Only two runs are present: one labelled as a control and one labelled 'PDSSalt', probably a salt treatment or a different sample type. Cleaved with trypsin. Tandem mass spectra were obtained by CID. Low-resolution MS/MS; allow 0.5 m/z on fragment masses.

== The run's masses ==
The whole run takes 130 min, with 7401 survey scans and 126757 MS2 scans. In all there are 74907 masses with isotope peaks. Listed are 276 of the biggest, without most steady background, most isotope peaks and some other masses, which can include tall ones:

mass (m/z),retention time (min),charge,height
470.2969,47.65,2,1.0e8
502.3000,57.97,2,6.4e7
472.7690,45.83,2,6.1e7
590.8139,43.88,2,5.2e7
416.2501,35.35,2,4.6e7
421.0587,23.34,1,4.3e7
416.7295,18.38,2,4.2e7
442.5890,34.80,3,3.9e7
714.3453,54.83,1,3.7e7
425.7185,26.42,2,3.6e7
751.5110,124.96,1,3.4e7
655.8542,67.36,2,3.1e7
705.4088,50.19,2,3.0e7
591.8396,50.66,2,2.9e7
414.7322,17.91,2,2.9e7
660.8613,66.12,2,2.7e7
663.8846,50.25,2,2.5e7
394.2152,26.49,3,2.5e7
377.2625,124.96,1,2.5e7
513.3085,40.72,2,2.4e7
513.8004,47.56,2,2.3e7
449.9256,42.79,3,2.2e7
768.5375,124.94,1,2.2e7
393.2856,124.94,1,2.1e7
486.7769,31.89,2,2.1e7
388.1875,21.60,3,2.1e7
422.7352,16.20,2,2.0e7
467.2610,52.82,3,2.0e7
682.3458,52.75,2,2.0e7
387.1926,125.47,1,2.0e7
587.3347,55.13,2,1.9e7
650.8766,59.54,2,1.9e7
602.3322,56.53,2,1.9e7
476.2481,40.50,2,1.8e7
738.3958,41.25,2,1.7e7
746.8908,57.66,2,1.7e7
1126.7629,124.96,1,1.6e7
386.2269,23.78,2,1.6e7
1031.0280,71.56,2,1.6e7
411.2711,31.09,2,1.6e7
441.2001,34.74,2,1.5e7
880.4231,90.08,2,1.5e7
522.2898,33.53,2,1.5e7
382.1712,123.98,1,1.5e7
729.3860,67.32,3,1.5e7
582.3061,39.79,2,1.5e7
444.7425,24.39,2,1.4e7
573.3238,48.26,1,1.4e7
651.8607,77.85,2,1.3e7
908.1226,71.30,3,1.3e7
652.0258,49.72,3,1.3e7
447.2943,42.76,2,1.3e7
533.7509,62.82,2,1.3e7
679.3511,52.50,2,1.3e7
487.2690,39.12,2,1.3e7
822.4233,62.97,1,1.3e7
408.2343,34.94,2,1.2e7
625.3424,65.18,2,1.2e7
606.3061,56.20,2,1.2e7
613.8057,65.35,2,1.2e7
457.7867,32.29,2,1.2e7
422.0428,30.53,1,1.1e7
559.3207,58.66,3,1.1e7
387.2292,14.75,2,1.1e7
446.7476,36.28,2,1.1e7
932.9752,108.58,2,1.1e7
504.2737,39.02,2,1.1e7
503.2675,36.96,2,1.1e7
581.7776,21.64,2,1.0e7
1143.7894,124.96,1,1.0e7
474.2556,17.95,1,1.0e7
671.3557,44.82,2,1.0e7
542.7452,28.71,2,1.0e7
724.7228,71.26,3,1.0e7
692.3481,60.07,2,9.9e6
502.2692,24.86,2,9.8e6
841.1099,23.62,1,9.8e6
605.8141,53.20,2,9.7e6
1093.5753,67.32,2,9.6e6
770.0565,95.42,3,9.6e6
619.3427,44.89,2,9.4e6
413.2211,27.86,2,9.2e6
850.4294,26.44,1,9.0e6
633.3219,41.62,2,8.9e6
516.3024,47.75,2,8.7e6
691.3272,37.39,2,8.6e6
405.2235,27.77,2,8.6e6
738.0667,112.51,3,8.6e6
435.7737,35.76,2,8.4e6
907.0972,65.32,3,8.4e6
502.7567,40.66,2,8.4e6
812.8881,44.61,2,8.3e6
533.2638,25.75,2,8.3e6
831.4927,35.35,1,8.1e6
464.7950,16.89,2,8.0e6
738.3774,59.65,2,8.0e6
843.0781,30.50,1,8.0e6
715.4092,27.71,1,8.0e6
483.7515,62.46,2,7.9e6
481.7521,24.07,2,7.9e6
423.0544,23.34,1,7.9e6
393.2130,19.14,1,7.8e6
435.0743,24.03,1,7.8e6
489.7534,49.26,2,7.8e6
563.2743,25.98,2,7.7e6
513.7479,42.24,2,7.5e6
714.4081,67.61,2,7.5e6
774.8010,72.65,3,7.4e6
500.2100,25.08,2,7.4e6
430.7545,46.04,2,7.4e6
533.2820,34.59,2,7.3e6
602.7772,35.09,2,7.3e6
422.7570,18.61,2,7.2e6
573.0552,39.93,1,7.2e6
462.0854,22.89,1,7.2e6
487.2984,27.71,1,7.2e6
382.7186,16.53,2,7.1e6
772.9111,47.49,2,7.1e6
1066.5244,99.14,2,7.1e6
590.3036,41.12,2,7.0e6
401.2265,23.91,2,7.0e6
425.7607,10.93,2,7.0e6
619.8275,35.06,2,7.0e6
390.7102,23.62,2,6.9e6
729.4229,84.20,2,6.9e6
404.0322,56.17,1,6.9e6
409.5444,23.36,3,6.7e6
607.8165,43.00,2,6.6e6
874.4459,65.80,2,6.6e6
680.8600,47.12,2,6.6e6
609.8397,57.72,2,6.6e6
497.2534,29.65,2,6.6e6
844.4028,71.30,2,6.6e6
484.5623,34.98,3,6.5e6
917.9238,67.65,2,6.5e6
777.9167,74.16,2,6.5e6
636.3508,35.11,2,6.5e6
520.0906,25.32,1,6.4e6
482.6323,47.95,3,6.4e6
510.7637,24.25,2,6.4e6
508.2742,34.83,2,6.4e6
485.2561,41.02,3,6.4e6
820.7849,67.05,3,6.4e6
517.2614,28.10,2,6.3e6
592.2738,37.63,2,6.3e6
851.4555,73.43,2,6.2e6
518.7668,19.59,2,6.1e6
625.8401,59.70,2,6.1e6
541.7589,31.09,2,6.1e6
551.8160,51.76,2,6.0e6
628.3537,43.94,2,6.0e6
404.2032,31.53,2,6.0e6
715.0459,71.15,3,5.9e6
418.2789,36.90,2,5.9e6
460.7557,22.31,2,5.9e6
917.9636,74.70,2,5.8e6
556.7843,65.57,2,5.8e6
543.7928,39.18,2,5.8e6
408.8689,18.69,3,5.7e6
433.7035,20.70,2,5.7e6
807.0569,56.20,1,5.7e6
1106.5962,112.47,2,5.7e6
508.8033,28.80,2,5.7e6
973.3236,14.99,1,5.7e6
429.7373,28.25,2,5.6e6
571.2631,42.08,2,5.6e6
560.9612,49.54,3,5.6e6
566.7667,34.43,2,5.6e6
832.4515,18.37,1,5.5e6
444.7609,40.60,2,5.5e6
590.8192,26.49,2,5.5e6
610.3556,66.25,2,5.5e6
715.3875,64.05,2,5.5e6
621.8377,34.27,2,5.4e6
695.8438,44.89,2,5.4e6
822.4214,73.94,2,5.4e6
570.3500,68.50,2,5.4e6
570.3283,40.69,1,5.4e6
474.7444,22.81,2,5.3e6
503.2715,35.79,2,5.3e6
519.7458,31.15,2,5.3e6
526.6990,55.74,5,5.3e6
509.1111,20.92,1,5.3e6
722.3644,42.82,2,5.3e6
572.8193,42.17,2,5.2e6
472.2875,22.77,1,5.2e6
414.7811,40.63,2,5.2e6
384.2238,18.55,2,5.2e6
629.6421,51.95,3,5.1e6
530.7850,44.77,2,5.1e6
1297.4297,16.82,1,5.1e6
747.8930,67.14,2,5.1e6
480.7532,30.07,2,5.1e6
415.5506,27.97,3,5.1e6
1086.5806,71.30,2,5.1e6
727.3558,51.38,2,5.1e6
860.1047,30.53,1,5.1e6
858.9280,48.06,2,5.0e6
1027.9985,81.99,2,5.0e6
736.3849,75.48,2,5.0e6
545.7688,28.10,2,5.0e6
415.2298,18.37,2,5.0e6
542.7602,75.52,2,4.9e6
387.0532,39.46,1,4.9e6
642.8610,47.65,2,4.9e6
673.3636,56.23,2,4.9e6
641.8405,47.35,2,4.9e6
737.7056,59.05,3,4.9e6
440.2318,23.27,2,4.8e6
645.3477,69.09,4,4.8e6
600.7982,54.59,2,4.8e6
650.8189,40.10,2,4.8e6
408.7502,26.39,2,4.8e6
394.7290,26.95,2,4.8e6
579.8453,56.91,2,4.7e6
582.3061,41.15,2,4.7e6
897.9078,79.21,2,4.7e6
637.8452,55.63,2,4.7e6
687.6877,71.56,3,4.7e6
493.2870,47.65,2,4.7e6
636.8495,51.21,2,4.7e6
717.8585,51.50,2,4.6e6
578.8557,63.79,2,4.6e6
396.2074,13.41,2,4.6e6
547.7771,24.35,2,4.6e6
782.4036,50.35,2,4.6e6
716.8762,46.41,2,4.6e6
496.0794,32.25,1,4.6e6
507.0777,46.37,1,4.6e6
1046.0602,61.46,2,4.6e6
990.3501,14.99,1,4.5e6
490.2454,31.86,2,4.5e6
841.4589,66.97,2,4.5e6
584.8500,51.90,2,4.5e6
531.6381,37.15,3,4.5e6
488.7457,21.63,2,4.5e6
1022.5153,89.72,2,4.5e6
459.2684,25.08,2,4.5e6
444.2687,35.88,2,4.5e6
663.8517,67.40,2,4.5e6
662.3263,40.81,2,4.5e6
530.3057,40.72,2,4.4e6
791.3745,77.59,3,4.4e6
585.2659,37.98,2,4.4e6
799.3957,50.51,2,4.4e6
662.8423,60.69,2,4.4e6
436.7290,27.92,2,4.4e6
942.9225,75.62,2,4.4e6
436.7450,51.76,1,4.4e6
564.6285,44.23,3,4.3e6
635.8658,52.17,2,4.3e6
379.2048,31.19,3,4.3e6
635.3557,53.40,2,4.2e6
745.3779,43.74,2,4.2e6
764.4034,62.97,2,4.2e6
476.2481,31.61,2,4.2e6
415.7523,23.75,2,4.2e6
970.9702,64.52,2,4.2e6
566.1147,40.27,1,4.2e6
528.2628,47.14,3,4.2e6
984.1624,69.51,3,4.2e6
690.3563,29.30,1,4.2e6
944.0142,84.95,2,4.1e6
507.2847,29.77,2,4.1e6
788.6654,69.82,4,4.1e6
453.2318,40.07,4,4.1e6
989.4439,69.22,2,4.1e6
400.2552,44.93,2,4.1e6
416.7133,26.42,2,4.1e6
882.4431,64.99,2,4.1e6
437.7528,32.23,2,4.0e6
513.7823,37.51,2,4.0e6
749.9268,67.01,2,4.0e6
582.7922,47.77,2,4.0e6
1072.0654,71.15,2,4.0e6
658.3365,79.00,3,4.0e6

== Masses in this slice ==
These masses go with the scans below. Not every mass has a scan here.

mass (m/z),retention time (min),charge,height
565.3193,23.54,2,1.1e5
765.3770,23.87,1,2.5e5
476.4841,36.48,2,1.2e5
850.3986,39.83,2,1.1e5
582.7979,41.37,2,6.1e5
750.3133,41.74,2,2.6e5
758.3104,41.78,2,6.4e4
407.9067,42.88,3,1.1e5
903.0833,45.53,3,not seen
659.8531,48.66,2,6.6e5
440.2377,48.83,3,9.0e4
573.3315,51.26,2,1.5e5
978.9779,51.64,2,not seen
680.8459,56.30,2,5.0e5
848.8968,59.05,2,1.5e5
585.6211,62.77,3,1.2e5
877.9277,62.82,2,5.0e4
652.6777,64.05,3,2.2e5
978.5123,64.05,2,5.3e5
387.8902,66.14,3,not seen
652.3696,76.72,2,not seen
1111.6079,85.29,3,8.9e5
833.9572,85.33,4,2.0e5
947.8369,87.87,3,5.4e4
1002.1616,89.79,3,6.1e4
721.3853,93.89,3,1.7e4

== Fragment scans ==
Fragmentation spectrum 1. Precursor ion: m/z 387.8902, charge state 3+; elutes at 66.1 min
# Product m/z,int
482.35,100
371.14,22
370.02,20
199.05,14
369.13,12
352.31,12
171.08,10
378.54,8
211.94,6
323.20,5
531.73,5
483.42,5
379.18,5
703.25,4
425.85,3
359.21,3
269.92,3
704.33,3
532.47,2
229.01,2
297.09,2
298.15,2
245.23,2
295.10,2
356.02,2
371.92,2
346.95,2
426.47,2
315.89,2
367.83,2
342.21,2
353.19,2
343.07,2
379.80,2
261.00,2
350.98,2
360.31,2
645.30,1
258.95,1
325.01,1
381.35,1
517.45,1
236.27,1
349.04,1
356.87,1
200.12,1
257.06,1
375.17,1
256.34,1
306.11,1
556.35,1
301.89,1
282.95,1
Assignment: VVLFPFFHR [0.99]
Peak labels: 171.08 -> a(2)+, 199.05 -> b(2)+, 352.31 -> y(5)++ or b(6)++, 482.35 -> y(7)++, 531.73 -> y(8)++

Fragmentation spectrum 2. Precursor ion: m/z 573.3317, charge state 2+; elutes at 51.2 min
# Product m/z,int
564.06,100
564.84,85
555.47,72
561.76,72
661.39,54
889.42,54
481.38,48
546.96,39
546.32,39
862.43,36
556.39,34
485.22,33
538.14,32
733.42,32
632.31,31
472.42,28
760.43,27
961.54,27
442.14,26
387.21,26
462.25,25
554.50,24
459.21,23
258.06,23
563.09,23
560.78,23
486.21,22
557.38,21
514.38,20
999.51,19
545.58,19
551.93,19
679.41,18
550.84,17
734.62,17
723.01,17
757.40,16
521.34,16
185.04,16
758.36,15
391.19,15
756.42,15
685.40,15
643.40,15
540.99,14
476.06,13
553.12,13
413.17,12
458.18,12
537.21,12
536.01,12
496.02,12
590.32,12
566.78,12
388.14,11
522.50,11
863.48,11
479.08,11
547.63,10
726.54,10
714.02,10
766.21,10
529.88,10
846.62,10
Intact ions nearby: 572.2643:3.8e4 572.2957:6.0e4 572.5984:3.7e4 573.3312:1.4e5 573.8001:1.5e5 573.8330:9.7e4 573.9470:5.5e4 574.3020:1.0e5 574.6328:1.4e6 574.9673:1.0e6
Assignment: AIVETFPQIK [0.99]
Peak labels: 185.04 -> b(2)+, 413.17 -> b(4)+, 481.38 -> y(8)++, 485.22 -> y(4)+, 514.38 -> b(5)+, 538.14 -> y(9)++, 564.06 -> prec-H2O++, 632.31 -> y(5)+, 643.40 -> b(6)-H2O+, 661.39 -> b(6)+, 733.42 -> y(6)+, 734.62 -> y(6)+ isotope, 862.43 -> y(7)+, 863.48 -> y(7)+ isotope, 961.54 -> y(8)+, 999.51 -> b(9)+

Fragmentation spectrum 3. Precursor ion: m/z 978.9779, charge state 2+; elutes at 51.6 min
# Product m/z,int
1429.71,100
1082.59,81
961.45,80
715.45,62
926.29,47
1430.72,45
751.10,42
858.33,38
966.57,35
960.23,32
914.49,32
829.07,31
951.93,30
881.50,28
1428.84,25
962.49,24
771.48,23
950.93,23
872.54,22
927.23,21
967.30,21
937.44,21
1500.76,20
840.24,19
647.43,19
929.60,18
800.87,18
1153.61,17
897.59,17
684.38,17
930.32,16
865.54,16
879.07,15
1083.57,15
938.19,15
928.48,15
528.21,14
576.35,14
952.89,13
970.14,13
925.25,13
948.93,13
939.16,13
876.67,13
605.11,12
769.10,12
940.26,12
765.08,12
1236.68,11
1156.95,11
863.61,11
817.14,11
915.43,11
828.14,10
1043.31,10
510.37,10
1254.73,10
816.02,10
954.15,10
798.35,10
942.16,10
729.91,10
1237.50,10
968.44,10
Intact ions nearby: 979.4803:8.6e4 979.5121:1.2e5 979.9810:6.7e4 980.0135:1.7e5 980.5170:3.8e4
Assignment: ELDVAPSSEDGPIASTVNR [0.90]
Peak labels: 510.37 -> b(5)-H2O+, 528.21 -> b(5)+, 576.35 -> y(5)+, 647.43 -> y(6)+, 684.38 -> a(7)+, 715.45 -> y(14)++, 751.10 -> y(15)++, 771.48 -> a(8)+, 858.33 -> y(17)++, 914.49 -> y(9)+, 915.43 -> y(9)+ isotope, 928.48 -> b(9)+, 970.14 -> prec-H2O++, 1043.31 -> b(10)+, 1429.71 -> y(14)+, 1430.72 -> y(14)+ isotope, 1500.76 -> y(15)+

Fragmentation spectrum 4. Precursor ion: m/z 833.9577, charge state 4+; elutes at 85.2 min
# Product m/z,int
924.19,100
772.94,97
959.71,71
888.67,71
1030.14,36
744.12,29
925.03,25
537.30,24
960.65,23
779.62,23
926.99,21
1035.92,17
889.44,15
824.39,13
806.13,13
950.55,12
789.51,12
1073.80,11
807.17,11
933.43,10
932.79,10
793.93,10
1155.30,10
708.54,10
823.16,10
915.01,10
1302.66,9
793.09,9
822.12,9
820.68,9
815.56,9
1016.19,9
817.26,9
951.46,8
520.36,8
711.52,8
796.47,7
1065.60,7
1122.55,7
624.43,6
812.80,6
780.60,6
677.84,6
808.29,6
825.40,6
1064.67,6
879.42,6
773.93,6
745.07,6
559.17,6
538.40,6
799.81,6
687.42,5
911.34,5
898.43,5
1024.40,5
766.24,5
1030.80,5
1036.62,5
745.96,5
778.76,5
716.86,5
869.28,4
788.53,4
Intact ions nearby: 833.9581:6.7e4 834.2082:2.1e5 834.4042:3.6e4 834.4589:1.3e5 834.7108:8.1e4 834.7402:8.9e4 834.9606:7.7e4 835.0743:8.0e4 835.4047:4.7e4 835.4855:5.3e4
Assignment: LNPLVSSLSLYDIAATPGVAADVSHINSPALVK [0.90]
Peak labels: 520.36 -> b(5)-NH3+, 537.30 -> b(5)+, 538.40 -> b(5)+ isotope, 624.43 -> b(6)+, 744.12 -> b(14)++, 779.62 -> b(15)++, 789.51 -> y(16)++, 824.39 -> b(8)+, 825.40 -> b(8)+ isotope, 888.67 -> y(18)++, 911.34 -> b(9)+, 915.01 -> y(19)-H2O++, 924.19 -> y(19)++, 950.55 -> y(20)-H2O++, 959.71 -> y(20)++, 1016.19 -> y(21)++, 1065.60 -> y(10)+, 1073.80 -> y(22)++, 1155.30 -> y(23)++, 1302.66 -> b(12)+

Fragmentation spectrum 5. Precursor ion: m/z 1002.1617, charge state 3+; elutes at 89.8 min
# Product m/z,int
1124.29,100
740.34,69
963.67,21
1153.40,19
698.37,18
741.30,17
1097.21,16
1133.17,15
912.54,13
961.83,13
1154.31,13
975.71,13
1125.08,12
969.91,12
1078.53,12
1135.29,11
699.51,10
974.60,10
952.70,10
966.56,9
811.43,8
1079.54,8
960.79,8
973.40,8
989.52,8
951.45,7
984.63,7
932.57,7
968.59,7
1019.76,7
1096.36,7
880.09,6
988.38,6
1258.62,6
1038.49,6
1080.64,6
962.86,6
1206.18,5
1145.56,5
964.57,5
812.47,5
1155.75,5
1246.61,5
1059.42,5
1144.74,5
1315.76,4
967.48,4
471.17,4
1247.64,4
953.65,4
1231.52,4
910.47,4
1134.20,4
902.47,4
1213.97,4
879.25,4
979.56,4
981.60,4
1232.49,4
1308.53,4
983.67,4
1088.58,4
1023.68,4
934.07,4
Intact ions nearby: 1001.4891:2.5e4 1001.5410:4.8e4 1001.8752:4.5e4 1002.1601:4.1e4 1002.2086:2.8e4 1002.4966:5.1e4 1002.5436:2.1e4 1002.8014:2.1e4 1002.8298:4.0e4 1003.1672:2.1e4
Assignment: LFGPLEGVVFGDYGSDLGSGPTVPGDPAGAR [0.60]
Peak labels: 471.17 -> y(5)+, 740.34 -> y(8)+, 741.30 -> y(8)+ isotope, 912.54 -> b(9)+ or b(18)++, 973.40 -> y(21)++, 975.71 -> b(20)-H2O++, 984.63 -> b(20)++, 1124.29 -> b(23)-H2O++, 1133.17 -> b(23)++, 1231.52 -> b(12)+, 1232.49 -> b(12)+ isotope

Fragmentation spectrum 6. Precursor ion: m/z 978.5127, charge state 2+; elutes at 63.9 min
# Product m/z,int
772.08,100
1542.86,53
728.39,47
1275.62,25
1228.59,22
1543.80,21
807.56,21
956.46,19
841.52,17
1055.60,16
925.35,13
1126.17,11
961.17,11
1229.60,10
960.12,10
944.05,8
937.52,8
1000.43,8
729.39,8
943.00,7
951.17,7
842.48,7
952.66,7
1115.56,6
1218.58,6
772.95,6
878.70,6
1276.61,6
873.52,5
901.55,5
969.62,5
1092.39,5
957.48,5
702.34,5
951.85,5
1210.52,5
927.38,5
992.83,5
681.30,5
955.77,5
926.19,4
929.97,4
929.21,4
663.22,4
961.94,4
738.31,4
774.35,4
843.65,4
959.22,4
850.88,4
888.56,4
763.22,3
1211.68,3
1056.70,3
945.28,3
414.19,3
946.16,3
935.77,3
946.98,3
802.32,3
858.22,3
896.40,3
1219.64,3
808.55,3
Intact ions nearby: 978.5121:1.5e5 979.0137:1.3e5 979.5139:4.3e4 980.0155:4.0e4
Assignment: EAAAAPGLGYVDLPNTQIR [0.99]
Peak labels: 414.19 -> b(5)+, 681.30 -> b(8)+, 728.39 -> y(6)+, 729.39 -> y(6)+ isotope, 738.31 -> b(9)+, 772.08 -> y(14)++, 807.56 -> y(15)++, 841.52 -> y(7)+, 842.48 -> y(7)+ isotope, 901.55 -> b(10)+, 956.46 -> y(8)+, 957.48 -> y(8)+ isotope, 969.62 -> prec-H2O++, 1000.43 -> b(11)+, 1055.60 -> y(9)+, 1056.70 -> y(9)+ isotope, 1115.56 -> b(12)+, 1210.52 -> b(13)-H2O+, 1211.68 -> b(13)-H2O+ isotope, 1218.58 -> y(10)+, 1219.64 -> y(10)+ isotope, 1228.59 -> b(13)+, 1229.60 -> b(13)+ isotope, 1275.62 -> y(11)+, 1276.61 -> y(11)+ isotope, 1542.86 -> y(14)+, 1543.80 -> y(14)+ isotope

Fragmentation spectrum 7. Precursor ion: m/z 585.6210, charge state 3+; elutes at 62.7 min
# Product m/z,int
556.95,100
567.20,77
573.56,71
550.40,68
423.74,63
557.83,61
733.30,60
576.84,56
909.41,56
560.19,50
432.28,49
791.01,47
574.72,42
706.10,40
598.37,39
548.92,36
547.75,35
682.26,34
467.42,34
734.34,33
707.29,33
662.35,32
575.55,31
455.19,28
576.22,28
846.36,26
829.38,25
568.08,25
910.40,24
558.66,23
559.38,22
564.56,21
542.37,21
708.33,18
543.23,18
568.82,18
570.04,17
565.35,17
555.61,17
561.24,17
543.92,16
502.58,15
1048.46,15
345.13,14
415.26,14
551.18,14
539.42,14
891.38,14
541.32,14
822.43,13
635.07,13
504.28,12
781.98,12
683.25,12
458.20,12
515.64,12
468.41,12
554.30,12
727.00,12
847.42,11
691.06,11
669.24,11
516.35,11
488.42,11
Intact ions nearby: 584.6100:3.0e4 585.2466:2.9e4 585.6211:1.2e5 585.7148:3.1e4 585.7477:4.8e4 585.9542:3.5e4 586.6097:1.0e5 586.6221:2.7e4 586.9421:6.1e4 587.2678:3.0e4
Assignment: HAVDFYISDFQSGLR [0.99]
Peak labels: 345.13 -> y(3)+, 423.74 -> b(7)++, 432.28 -> y(4)+, 455.19 -> y(8)++, 458.20 -> b(8)-H2O++, 467.42 -> b(8)++, 560.19 -> y(5)+, 561.24 -> y(5)+ isotope, 598.37 -> b(10)++, 662.35 -> b(11)++, 706.10 -> b(12)++, 733.30 -> b(6)+, 781.98 -> b(14)-H2O++, 791.01 -> b(14)++, 822.43 -> y(7)+, 846.36 -> b(7)+, 847.42 -> b(7)+ isotope, 909.41 -> y(8)+, 910.40 -> y(8)+ isotope, 1048.46 -> b(9)+

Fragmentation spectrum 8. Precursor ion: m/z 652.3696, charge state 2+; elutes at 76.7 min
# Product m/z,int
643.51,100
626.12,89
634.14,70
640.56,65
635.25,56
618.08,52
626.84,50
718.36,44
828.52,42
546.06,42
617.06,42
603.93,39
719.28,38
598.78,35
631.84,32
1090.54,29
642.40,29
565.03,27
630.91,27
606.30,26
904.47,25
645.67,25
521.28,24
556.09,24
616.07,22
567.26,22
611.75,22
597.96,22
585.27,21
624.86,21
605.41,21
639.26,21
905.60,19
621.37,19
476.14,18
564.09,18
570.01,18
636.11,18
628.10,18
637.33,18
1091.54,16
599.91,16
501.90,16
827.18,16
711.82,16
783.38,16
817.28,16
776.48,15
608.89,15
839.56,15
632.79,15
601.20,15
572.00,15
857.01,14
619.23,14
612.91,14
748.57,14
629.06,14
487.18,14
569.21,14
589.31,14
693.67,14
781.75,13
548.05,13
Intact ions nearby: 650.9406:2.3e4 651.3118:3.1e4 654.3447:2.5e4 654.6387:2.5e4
Assignment: VLWSVIEDITK as its M+1 isotope [0.99]
Peak labels: 476.14 -> y(4)+, 546.06 -> y(9)++, 567.26 -> b(5)-H2O+, 585.27 -> b(5)+, 605.41 -> y(5)+, 718.36 -> y(6)+, 817.28 -> y(7)+, 904.47 -> y(8)+, 1090.54 -> y(9)+, 1091.54 -> y(9)+ isotope

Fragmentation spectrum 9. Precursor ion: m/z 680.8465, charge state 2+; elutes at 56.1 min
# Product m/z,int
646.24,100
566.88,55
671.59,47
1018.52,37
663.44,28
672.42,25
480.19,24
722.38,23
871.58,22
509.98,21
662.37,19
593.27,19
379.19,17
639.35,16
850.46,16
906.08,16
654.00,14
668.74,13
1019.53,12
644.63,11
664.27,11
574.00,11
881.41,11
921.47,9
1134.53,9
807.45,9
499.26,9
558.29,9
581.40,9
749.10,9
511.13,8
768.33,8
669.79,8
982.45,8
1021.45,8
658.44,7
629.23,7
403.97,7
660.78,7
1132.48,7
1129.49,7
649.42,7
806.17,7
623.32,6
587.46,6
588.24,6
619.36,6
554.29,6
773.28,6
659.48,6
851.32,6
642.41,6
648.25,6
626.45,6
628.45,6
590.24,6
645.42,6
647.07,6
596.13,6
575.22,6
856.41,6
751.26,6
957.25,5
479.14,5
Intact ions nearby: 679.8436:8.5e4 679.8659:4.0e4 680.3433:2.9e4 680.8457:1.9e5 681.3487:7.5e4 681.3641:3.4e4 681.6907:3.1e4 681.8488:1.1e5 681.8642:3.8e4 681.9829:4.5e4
Assignment: LDNPAQELTFGR [0.99]
Peak labels: 379.19 -> y(3)+, 480.19 -> y(4)+, 509.98 -> y(9)++, 566.88 -> y(10)++, 593.27 -> y(5)+, 639.35 -> b(6)+, 671.59 -> prec-H2O++, 722.38 -> y(6)+, 751.26 -> b(7)-NH3+, 768.33 -> b(7)+, 850.46 -> y(7)+, 851.32 -> y(7)+ isotope, 881.41 -> b(8)+, 921.47 -> y(8)+, 982.45 -> b(9)+, 1018.52 -> y(9)+, 1019.53 -> y(9)+ isotope, 1129.49 -> b(10)+, 1132.48 -> y(10)+

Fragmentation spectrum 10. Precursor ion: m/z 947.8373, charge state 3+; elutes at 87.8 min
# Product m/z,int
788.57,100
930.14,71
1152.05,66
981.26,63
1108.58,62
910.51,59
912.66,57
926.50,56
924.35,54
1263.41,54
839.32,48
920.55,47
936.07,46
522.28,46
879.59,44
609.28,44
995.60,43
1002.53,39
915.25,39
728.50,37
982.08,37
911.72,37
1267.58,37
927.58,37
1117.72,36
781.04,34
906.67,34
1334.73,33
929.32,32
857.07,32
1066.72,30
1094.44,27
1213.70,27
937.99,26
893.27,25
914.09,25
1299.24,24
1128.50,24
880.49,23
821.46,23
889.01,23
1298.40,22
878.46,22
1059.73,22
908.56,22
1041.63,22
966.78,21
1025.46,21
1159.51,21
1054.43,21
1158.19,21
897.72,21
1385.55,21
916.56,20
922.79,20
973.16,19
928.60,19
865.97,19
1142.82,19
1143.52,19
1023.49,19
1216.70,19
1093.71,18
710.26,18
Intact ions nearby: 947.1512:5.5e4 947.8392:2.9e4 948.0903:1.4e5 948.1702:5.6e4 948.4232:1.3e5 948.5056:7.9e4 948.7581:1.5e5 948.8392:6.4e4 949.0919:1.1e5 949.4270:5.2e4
Assignment: WAAAPGPAPDVPILVADASDPASLAAVAAR as its M+1 isotope [0.60]
Peak labels: 728.50 -> b(15)++, 821.46 -> b(17)++, 857.07 -> b(18)++, 908.56 -> y(10)-H2O+, 916.56 -> b(10)-H2O+, 926.50 -> y(10)+, 927.58 -> y(10)+ isotope, 1023.49 -> y(11)-H2O+, 1041.63 -> y(11)+, 1128.50 -> y(12)+, 1298.40 -> b(28)++, 1385.55 -> y(15)+

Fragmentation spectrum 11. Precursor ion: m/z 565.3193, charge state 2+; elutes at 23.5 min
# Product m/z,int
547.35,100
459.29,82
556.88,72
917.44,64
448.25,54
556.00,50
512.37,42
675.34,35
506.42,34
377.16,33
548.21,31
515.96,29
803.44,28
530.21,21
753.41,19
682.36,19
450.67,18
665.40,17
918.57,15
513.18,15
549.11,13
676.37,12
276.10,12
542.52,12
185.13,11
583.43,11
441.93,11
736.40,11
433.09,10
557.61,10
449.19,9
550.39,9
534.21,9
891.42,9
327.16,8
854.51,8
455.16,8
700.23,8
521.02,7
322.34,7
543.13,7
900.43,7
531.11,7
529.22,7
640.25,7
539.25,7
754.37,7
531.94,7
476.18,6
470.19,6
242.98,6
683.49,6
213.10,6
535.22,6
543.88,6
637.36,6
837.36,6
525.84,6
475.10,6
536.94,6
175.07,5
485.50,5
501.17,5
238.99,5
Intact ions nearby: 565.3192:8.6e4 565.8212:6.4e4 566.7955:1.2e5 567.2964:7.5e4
Assignment: VLNQQVATTR [0.99]
Peak labels: 175.07 -> y(1)+, 185.13 -> a(2)+, 213.10 -> b(2)+, 276.10 -> y(2)+, 327.16 -> b(3)+, 377.16 -> y(3)+, 448.25 -> y(4)+, 449.19 -> y(4)+ isotope, 455.16 -> b(4)+, 459.29 -> y(8)++, 515.96 -> y(9)++, 529.22 -> y(5)-H2O+, 547.35 -> y(5)+, 548.21 -> y(5)+ isotope, 556.00 -> prec-H2O++, 583.43 -> b(5)+, 665.40 -> b(6)-NH3+, 675.34 -> y(6)+, 676.37 -> y(6)+ isotope, 682.36 -> b(6)+, 683.49 -> b(6)+ isotope, 736.40 -> b(7)-NH3+, 753.41 -> b(7)+, 754.37 -> b(7)+ isotope, 803.44 -> y(7)+, 837.36 -> b(8)-NH3+, 854.51 -> b(8)+, 900.43 -> y(8)-NH3+, 917.44 -> y(8)+, 918.57 -> y(8)+ isotope

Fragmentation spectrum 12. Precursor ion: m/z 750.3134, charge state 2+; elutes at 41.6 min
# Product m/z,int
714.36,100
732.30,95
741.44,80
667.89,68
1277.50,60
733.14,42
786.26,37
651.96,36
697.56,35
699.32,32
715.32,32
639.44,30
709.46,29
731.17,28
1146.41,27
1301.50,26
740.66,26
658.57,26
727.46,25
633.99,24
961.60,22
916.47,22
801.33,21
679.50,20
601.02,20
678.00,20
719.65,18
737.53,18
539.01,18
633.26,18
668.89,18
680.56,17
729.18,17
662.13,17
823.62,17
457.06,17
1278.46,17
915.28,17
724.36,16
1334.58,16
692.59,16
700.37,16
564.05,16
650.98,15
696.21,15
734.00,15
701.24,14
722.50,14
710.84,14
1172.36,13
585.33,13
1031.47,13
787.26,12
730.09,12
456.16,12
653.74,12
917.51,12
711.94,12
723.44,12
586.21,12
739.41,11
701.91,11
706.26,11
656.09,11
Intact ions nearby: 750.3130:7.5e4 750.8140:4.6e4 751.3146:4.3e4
Assignment: VVEKEESDDDMGF [0.99]
Peak labels: 456.16 -> b(4)+, 585.33 -> b(5)+, 639.44 -> b(11)++, 667.89 -> b(12)++, 699.32 -> y(6)+, 700.37 -> y(6)+ isotope, 714.36 -> b(6)+, 715.32 -> b(6)+ isotope, 741.44 -> prec-H2O++, 786.26 -> y(7)+, 787.26 -> y(7)+ isotope, 801.33 -> b(7)+, 915.28 -> y(8)+, 916.47 -> b(8)+, 917.51 -> b(8)+ isotope, 1031.47 -> b(9)+, 1146.41 -> b(10)+, 1172.36 -> y(10)+, 1277.50 -> b(11)+, 1278.46 -> b(11)+ isotope, 1301.50 -> y(11)+, 1334.58 -> b(12)+

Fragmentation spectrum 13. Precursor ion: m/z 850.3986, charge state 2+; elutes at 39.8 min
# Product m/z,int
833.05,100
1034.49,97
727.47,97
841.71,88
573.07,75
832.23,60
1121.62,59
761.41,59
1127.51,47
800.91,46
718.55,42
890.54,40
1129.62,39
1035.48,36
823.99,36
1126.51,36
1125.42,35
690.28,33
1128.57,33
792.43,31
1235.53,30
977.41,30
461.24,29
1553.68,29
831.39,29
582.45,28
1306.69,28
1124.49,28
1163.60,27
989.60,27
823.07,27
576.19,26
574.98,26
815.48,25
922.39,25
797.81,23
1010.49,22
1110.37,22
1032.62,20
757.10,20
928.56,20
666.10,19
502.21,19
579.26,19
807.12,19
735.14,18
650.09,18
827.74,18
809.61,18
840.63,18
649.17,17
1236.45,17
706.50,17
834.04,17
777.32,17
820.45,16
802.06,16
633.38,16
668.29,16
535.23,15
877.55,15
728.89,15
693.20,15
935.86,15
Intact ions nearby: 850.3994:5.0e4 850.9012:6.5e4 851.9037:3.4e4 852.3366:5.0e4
Assignment: VFFANSGSEANDSQVK [0.99]
Peak labels: 461.24 -> y(4)+, 576.19 -> y(5)+, 579.26 -> b(5)+, 690.28 -> y(6)+, 727.47 -> y(14)++, 761.41 -> y(7)+, 800.91 -> y(15)++, 841.71 -> prec-H2O++, 890.54 -> y(8)+, 922.39 -> b(9)-NH3+, 977.41 -> y(9)+, 1010.49 -> b(10)+, 1034.49 -> y(10)+, 1035.48 -> y(10)+ isotope, 1121.62 -> y(11)+, 1124.49 -> b(11)+, 1235.53 -> y(12)+, 1236.45 -> y(12)+ isotope, 1306.69 -> y(13)+, 1553.68 -> b(15)+

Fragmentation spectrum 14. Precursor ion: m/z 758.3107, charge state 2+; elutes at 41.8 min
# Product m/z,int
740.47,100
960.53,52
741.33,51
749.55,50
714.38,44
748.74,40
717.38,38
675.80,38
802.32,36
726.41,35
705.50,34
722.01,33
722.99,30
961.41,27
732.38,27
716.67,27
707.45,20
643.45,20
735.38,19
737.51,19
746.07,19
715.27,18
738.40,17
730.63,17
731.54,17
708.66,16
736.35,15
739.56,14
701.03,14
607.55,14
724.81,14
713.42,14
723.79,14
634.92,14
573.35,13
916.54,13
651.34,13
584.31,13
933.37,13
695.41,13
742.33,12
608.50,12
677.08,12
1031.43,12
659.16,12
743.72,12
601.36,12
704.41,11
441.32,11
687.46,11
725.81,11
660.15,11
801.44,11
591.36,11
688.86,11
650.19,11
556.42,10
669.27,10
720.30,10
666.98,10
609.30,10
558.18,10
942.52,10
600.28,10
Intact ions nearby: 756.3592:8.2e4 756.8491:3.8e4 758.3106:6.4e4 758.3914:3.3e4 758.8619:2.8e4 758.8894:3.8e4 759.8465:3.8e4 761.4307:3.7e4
Against scan 12, this peptide measures about 15.99 Da heavier. Shared peaks include that scan's b(6)+, b(7)+, b(8)+ and b(9)+. Moved by the same mass, divided by the ion's charge: that scan's b(12)++ to 675.80, y(7)+ to 802.32.
Assignment: VVEKEESDDDM(ox)GF [0.99]
Peak labels: 600.28 -> y(5)+, 675.80 -> b(12)++, 714.38 -> b(6)+, 749.55 -> prec-H2O++, 801.44 -> b(7)+, 802.32 -> y(7)+, 916.54 -> b(8)+, 1031.43 -> b(9)+

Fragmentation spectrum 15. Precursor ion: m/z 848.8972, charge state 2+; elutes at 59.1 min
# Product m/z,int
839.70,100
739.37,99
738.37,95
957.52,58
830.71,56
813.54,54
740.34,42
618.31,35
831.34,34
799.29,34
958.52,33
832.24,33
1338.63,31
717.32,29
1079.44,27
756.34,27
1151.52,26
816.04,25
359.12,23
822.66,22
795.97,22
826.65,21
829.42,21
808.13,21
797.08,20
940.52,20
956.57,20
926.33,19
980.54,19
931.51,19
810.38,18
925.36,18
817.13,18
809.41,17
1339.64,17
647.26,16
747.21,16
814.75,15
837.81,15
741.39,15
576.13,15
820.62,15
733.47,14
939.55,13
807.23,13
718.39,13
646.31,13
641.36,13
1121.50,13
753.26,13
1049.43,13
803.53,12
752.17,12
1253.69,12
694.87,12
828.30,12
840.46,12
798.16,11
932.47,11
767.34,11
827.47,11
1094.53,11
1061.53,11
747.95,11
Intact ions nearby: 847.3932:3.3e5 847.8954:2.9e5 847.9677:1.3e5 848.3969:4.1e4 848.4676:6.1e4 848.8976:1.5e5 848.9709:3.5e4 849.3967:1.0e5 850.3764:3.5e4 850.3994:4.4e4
Assignment: DLDTTGYDVVC(cam)VSPR [0.99]
Peak labels: 359.12 -> y(3)+, 618.31 -> y(5)+, 717.32 -> y(6)+, 718.39 -> y(6)+ isotope, 839.70 -> prec-H2O++, 931.51 -> y(8)+, 932.47 -> y(8)+ isotope, 1061.53 -> b(10)-H2O+, 1079.44 -> b(10)+, 1094.53 -> y(9)+, 1151.52 -> y(10)+, 1338.63 -> b(12)+, 1339.64 -> b(12)+ isotope

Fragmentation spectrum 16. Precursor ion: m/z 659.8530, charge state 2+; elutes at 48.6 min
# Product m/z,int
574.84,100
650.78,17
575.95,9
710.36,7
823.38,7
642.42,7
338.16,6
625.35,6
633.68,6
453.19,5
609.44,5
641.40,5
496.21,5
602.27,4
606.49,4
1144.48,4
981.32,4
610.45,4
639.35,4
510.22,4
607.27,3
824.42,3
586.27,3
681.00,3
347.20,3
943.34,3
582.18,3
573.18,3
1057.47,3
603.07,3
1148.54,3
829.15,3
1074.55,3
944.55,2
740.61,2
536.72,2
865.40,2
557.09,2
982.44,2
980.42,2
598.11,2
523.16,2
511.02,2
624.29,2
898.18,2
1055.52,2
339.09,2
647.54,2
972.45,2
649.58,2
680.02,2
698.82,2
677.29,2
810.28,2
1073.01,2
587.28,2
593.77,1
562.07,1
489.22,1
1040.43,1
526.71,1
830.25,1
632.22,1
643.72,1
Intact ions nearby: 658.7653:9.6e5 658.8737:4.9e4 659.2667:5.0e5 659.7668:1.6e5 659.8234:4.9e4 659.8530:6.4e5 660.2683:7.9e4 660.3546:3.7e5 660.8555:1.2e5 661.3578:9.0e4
Assignment: VAPEVIAEYTAR [0.99]
Peak labels: 347.20 -> y(3)+, 496.21 -> b(5)+, 510.22 -> y(4)+, 574.84 -> y(10)++, 609.44 -> b(6)+, 639.35 -> y(5)+, 650.78 -> prec-H2O++, 710.36 -> y(6)+, 823.38 -> y(7)+, 824.42 -> y(7)+ isotope, 972.45 -> b(9)+, 1144.48 -> b(11)+, 1148.54 -> y(10)+

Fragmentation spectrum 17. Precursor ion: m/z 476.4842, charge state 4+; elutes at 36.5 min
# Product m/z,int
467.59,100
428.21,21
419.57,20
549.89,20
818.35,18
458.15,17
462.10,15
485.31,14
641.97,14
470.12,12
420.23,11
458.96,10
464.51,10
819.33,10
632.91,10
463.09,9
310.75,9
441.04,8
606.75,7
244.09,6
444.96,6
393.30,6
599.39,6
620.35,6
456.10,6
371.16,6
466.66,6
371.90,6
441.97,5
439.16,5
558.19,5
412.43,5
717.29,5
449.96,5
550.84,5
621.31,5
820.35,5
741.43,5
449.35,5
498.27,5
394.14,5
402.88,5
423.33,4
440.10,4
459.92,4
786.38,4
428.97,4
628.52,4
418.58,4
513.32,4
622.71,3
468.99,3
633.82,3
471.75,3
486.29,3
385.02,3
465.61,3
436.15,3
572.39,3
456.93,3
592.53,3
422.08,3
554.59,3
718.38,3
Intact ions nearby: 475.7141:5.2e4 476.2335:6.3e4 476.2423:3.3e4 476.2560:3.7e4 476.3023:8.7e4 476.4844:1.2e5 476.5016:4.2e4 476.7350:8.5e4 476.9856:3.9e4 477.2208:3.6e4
Assignment: RFGHNEIDEPSFTQPK as its M+1 isotope [0.99]
Peak labels: 244.09 -> y(2)+, 310.75 -> y(5)++, 428.21 -> b(7)++ or b(11)+++, 467.59 -> y(8)++, 485.31 -> b(8)++, 498.27 -> b(4)+, 549.89 -> b(9)++, 620.35 -> y(5)+, 632.91 -> b(11)-H2O++, 641.97 -> b(11)++, 741.43 -> b(6)+

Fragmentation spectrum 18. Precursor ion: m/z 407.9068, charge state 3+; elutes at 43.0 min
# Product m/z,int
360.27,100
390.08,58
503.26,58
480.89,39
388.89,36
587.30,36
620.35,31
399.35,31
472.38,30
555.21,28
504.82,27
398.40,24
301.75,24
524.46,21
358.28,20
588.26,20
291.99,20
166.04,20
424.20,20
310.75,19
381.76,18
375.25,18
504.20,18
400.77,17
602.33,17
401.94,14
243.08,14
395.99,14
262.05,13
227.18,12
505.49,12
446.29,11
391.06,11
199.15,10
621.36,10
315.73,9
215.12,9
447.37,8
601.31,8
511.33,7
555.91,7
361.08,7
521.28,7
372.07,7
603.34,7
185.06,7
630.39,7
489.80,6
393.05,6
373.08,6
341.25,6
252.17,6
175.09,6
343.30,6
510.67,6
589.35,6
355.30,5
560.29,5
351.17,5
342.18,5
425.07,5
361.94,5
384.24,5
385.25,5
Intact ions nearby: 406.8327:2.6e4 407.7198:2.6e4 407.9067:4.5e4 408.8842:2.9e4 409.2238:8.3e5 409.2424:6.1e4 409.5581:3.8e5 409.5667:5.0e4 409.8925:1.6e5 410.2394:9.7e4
Assignment: HVGVGAVVGALSR [0.98]
Peak labels: 175.09 -> y(1)+, 262.05 -> y(2)+, 301.75 -> y(6)++ or b(7)-H2O++, 310.75 -> b(7)++, 360.27 -> b(8)++, 375.25 -> y(3)+, 388.89 -> b(9)++, 424.20 -> b(10)++, 446.29 -> y(4)+, 480.89 -> b(11)++, 503.26 -> y(5)+, 504.20 -> y(5)+ isotope, 521.28 -> b(6)+, 524.46 -> b(12)++, 602.33 -> y(6)+, 603.34 -> y(6)+ isotope, 620.35 -> b(7)+, 621.36 -> b(7)+ isotope

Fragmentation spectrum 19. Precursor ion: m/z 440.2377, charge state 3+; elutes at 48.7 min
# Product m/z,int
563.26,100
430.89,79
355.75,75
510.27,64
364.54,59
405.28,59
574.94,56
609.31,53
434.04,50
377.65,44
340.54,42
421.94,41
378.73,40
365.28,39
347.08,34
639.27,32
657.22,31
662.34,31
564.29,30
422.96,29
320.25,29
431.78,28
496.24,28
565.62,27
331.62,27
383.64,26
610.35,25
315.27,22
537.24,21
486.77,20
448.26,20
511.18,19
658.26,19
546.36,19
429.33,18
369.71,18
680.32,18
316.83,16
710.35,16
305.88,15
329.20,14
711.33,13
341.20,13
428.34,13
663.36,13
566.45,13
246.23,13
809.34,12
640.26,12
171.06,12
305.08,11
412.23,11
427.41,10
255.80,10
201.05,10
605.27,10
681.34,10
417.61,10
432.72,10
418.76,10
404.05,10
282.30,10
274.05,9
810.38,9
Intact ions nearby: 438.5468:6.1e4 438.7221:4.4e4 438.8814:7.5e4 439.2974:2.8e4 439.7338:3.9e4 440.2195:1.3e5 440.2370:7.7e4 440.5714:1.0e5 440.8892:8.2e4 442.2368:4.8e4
Same neutral mass as scan 16, at another charge and at about the same time. The peaks in common include that scan's b(5)+, b(6)+, y(3)+, y(4)+, y(5)+, y(6)+ and y(10)++.
Assignment: VAPEVIAEYTAR [0.99]
Peak labels: 171.06 -> b(2)+, 246.23 -> y(2)+, 255.80 -> y(4)++, 305.08 -> b(6)++, 320.25 -> y(5)++, 329.20 -> y(3)-H2O+, 340.54 -> b(7)++, 347.08 -> y(3)+, 355.75 -> y(6)++, 405.28 -> b(8)++, 412.23 -> y(7)++, 486.77 -> b(9)++, 496.24 -> b(5)+, 510.27 -> y(4)+, 511.18 -> y(4)+ isotope, 537.24 -> b(10)++, 574.94 -> y(10)++, 609.31 -> b(6)+, 639.27 -> y(5)+, 640.26 -> y(5)+ isotope, 680.32 -> b(7)+, 681.34 -> b(7)+ isotope, 710.35 -> y(6)+, 809.34 -> b(8)+

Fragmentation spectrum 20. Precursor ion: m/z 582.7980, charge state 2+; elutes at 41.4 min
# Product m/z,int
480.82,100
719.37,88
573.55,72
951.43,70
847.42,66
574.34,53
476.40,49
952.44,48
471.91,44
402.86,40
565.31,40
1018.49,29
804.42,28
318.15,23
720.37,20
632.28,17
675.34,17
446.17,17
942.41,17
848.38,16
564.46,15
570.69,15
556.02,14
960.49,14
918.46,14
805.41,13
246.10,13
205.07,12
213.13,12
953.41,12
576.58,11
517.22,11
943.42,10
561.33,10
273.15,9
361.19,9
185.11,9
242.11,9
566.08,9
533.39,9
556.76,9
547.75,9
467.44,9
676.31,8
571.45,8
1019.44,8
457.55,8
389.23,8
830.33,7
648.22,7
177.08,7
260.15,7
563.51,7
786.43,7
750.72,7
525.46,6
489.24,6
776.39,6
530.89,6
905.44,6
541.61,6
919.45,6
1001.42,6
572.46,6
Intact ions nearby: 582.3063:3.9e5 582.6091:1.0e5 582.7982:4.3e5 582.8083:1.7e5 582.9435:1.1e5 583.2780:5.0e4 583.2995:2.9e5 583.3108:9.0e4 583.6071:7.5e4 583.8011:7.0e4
Assignment: GFLQSDQELK [0.99]
Peak labels: 177.08 -> a(2)+, 205.07 -> b(2)+, 242.11 -> y(2)-H2O+, 260.15 -> y(2)+, 318.15 -> b(3)+, 389.23 -> y(3)+, 446.17 -> b(4)+, 471.91 -> y(8)-H2O++, 480.82 -> y(8)++, 517.22 -> y(4)+, 533.39 -> b(5)+, 573.55 -> prec-H2O++, 632.28 -> y(5)+, 648.22 -> b(6)+, 719.37 -> y(6)+, 720.37 -> y(6)+ isotope, 776.39 -> b(7)+, 830.33 -> y(7)-NH3+, 847.42 -> y(7)+, 848.38 -> y(7)+ isotope, 905.44 -> b(8)+, 960.49 -> y(8)+, 1001.42 -> b(9)-NH3+, 1018.49 -> b(9)+, 1019.44 -> b(9)+ isotope

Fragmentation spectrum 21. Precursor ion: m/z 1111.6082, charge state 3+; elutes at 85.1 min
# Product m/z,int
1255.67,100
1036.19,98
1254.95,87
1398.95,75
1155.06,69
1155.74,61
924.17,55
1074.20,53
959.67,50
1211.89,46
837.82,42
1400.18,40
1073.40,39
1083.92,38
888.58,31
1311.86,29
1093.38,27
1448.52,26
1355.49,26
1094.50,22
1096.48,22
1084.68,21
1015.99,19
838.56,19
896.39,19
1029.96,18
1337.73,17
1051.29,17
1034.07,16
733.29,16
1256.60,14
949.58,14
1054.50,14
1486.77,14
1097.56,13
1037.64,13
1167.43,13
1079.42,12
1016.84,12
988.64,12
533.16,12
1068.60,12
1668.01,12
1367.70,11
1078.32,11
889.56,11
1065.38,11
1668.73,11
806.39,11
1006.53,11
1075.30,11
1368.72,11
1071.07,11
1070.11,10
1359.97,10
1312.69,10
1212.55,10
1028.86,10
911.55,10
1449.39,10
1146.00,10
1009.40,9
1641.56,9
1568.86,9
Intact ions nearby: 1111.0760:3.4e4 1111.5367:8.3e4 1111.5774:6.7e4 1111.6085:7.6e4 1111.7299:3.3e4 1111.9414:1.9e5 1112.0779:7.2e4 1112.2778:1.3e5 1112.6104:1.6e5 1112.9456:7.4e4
The same neutral mass as scan 4, in a different charge state and at about the same time. The peaks in common include that scan's b(9)+, y(18)++, y(19)++, y(20)++, y(21)++, y(22)++ and y(23)++.
Assignment: LNPLVSSLSLYDIAATPGVAADVSHINSPALVK [0.90]
Peak labels: 806.39 -> b(8)-H2O+, 837.82 -> y(17)++, 888.58 -> y(18)++, 911.55 -> b(9)+, 924.17 -> y(19)++, 959.67 -> y(20)++, 1006.53 -> b(10)-H2O+, 1015.99 -> y(21)++, 1036.19 -> y(31)+++, 1073.40 -> y(22)++, 1155.06 -> y(23)++, 1211.89 -> y(24)++, 1254.95 -> y(25)++, 1311.86 -> y(26)++, 1355.49 -> y(27)++, 1398.95 -> y(28)++, 1448.52 -> y(29)++, 1486.77 -> b(14)+

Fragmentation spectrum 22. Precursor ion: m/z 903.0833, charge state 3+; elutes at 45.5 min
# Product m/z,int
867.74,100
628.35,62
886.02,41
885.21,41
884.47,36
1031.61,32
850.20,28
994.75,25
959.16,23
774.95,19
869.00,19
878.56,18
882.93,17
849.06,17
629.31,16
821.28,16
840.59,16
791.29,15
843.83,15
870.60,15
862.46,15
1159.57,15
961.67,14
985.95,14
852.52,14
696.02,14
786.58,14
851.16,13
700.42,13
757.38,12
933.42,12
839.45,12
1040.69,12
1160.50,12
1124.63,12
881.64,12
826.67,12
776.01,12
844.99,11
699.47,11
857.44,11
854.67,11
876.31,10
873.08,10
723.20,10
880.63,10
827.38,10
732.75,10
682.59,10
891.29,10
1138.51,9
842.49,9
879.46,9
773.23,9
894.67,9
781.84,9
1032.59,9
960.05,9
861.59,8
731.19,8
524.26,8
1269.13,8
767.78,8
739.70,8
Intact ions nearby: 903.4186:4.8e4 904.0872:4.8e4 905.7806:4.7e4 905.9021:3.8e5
Assignment: NC(cam)SAASEAPTAVNQQSSAFSAPAPSTR [0.90]
Peak labels: 628.35 -> y(6)+, 629.31 -> y(6)+ isotope, 699.47 -> y(7)+, 774.95 -> y(15)++, 786.58 -> y(8)+, 791.29 -> b(8)+, 852.52 -> b(17)++, 933.42 -> y(9)+, 959.16 -> y(19)++, 961.67 -> b(19)++, 994.75 -> y(20)++, 1031.61 -> b(21)-H2O++, 1040.69 -> b(21)++, 1124.63 -> b(23)++, 1159.57 -> b(12)+, 1160.50 -> b(12)+ isotope

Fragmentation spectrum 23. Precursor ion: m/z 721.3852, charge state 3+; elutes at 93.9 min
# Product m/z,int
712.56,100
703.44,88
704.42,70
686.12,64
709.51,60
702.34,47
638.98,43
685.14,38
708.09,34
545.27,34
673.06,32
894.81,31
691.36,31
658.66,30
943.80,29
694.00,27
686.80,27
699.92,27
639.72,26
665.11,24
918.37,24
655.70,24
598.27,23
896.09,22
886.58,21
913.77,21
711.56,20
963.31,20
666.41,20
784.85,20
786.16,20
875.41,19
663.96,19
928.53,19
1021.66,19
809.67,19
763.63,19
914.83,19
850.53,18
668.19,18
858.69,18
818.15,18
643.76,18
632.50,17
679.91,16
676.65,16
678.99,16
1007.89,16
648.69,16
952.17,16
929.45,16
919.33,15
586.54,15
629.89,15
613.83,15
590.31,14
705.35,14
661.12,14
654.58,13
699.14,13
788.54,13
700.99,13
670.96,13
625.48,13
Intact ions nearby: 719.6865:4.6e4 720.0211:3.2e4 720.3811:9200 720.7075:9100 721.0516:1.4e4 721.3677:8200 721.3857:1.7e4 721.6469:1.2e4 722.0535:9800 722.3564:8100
Assignment: DGLAQLPYLTLTGC(cam)IPGMLK as its M+1 isotope [0.55]
Peak labels: 545.27 -> y(5)+, 598.27 -> b(6)+, 875.41 -> y(8)+

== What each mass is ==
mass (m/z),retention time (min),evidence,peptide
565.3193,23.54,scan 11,VLNQQVATTR
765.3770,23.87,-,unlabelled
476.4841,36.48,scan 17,RFGHNEIDEPSFTQPK as its M+1 isotope
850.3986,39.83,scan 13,VFFANSGSEANDSQVK
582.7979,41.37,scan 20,GFLQSDQELK
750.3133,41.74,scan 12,VVEKEESDDDMGF
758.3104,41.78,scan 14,VVEKEESDDDM(ox)GF
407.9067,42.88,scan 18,HVGVGAVVGALSR
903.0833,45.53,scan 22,NC(cam)SAASEAPTAVNQQSSAFSAPAPSTR
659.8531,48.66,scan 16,VAPEVIAEYTAR
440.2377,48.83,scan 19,VAPEVIAEYTAR
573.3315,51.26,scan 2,AIVETFPQIK
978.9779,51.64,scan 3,ELDVAPSSEDGPIASTVNR
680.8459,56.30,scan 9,LDNPAQELTFGR
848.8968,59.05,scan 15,DLDTTGYDVVC(cam)VSPR
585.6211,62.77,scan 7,HAVDFYISDFQSGLR
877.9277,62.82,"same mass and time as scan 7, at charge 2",HAVDFYISDFQSGLR
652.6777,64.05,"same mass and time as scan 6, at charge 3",EAAAAPGLGYVDLPNTQIR
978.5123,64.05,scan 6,EAAAAPGLGYVDLPNTQIR
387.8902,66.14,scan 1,VVLFPFFHR
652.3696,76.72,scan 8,VLWSVIEDITK as its M+1 isotope
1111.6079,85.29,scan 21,LNPLVSSLSLYDIAATPGVAADVSHINSPALVK
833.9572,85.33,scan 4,LNPLVSSLSLYDIAATPGVAADVSHINSPALVK
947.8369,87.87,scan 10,WAAAPGPAPDVPILVADASDPASLAAVAAR as its M+1 isotope (uncertain)
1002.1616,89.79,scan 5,LFGPLEGVVFGDYGSDLGSGPTVPGDPAGAR (uncertain)
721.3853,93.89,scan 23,DGLAQLPYLTLTGC(cam)IPGMLK as its M+1 isotope (uncertain)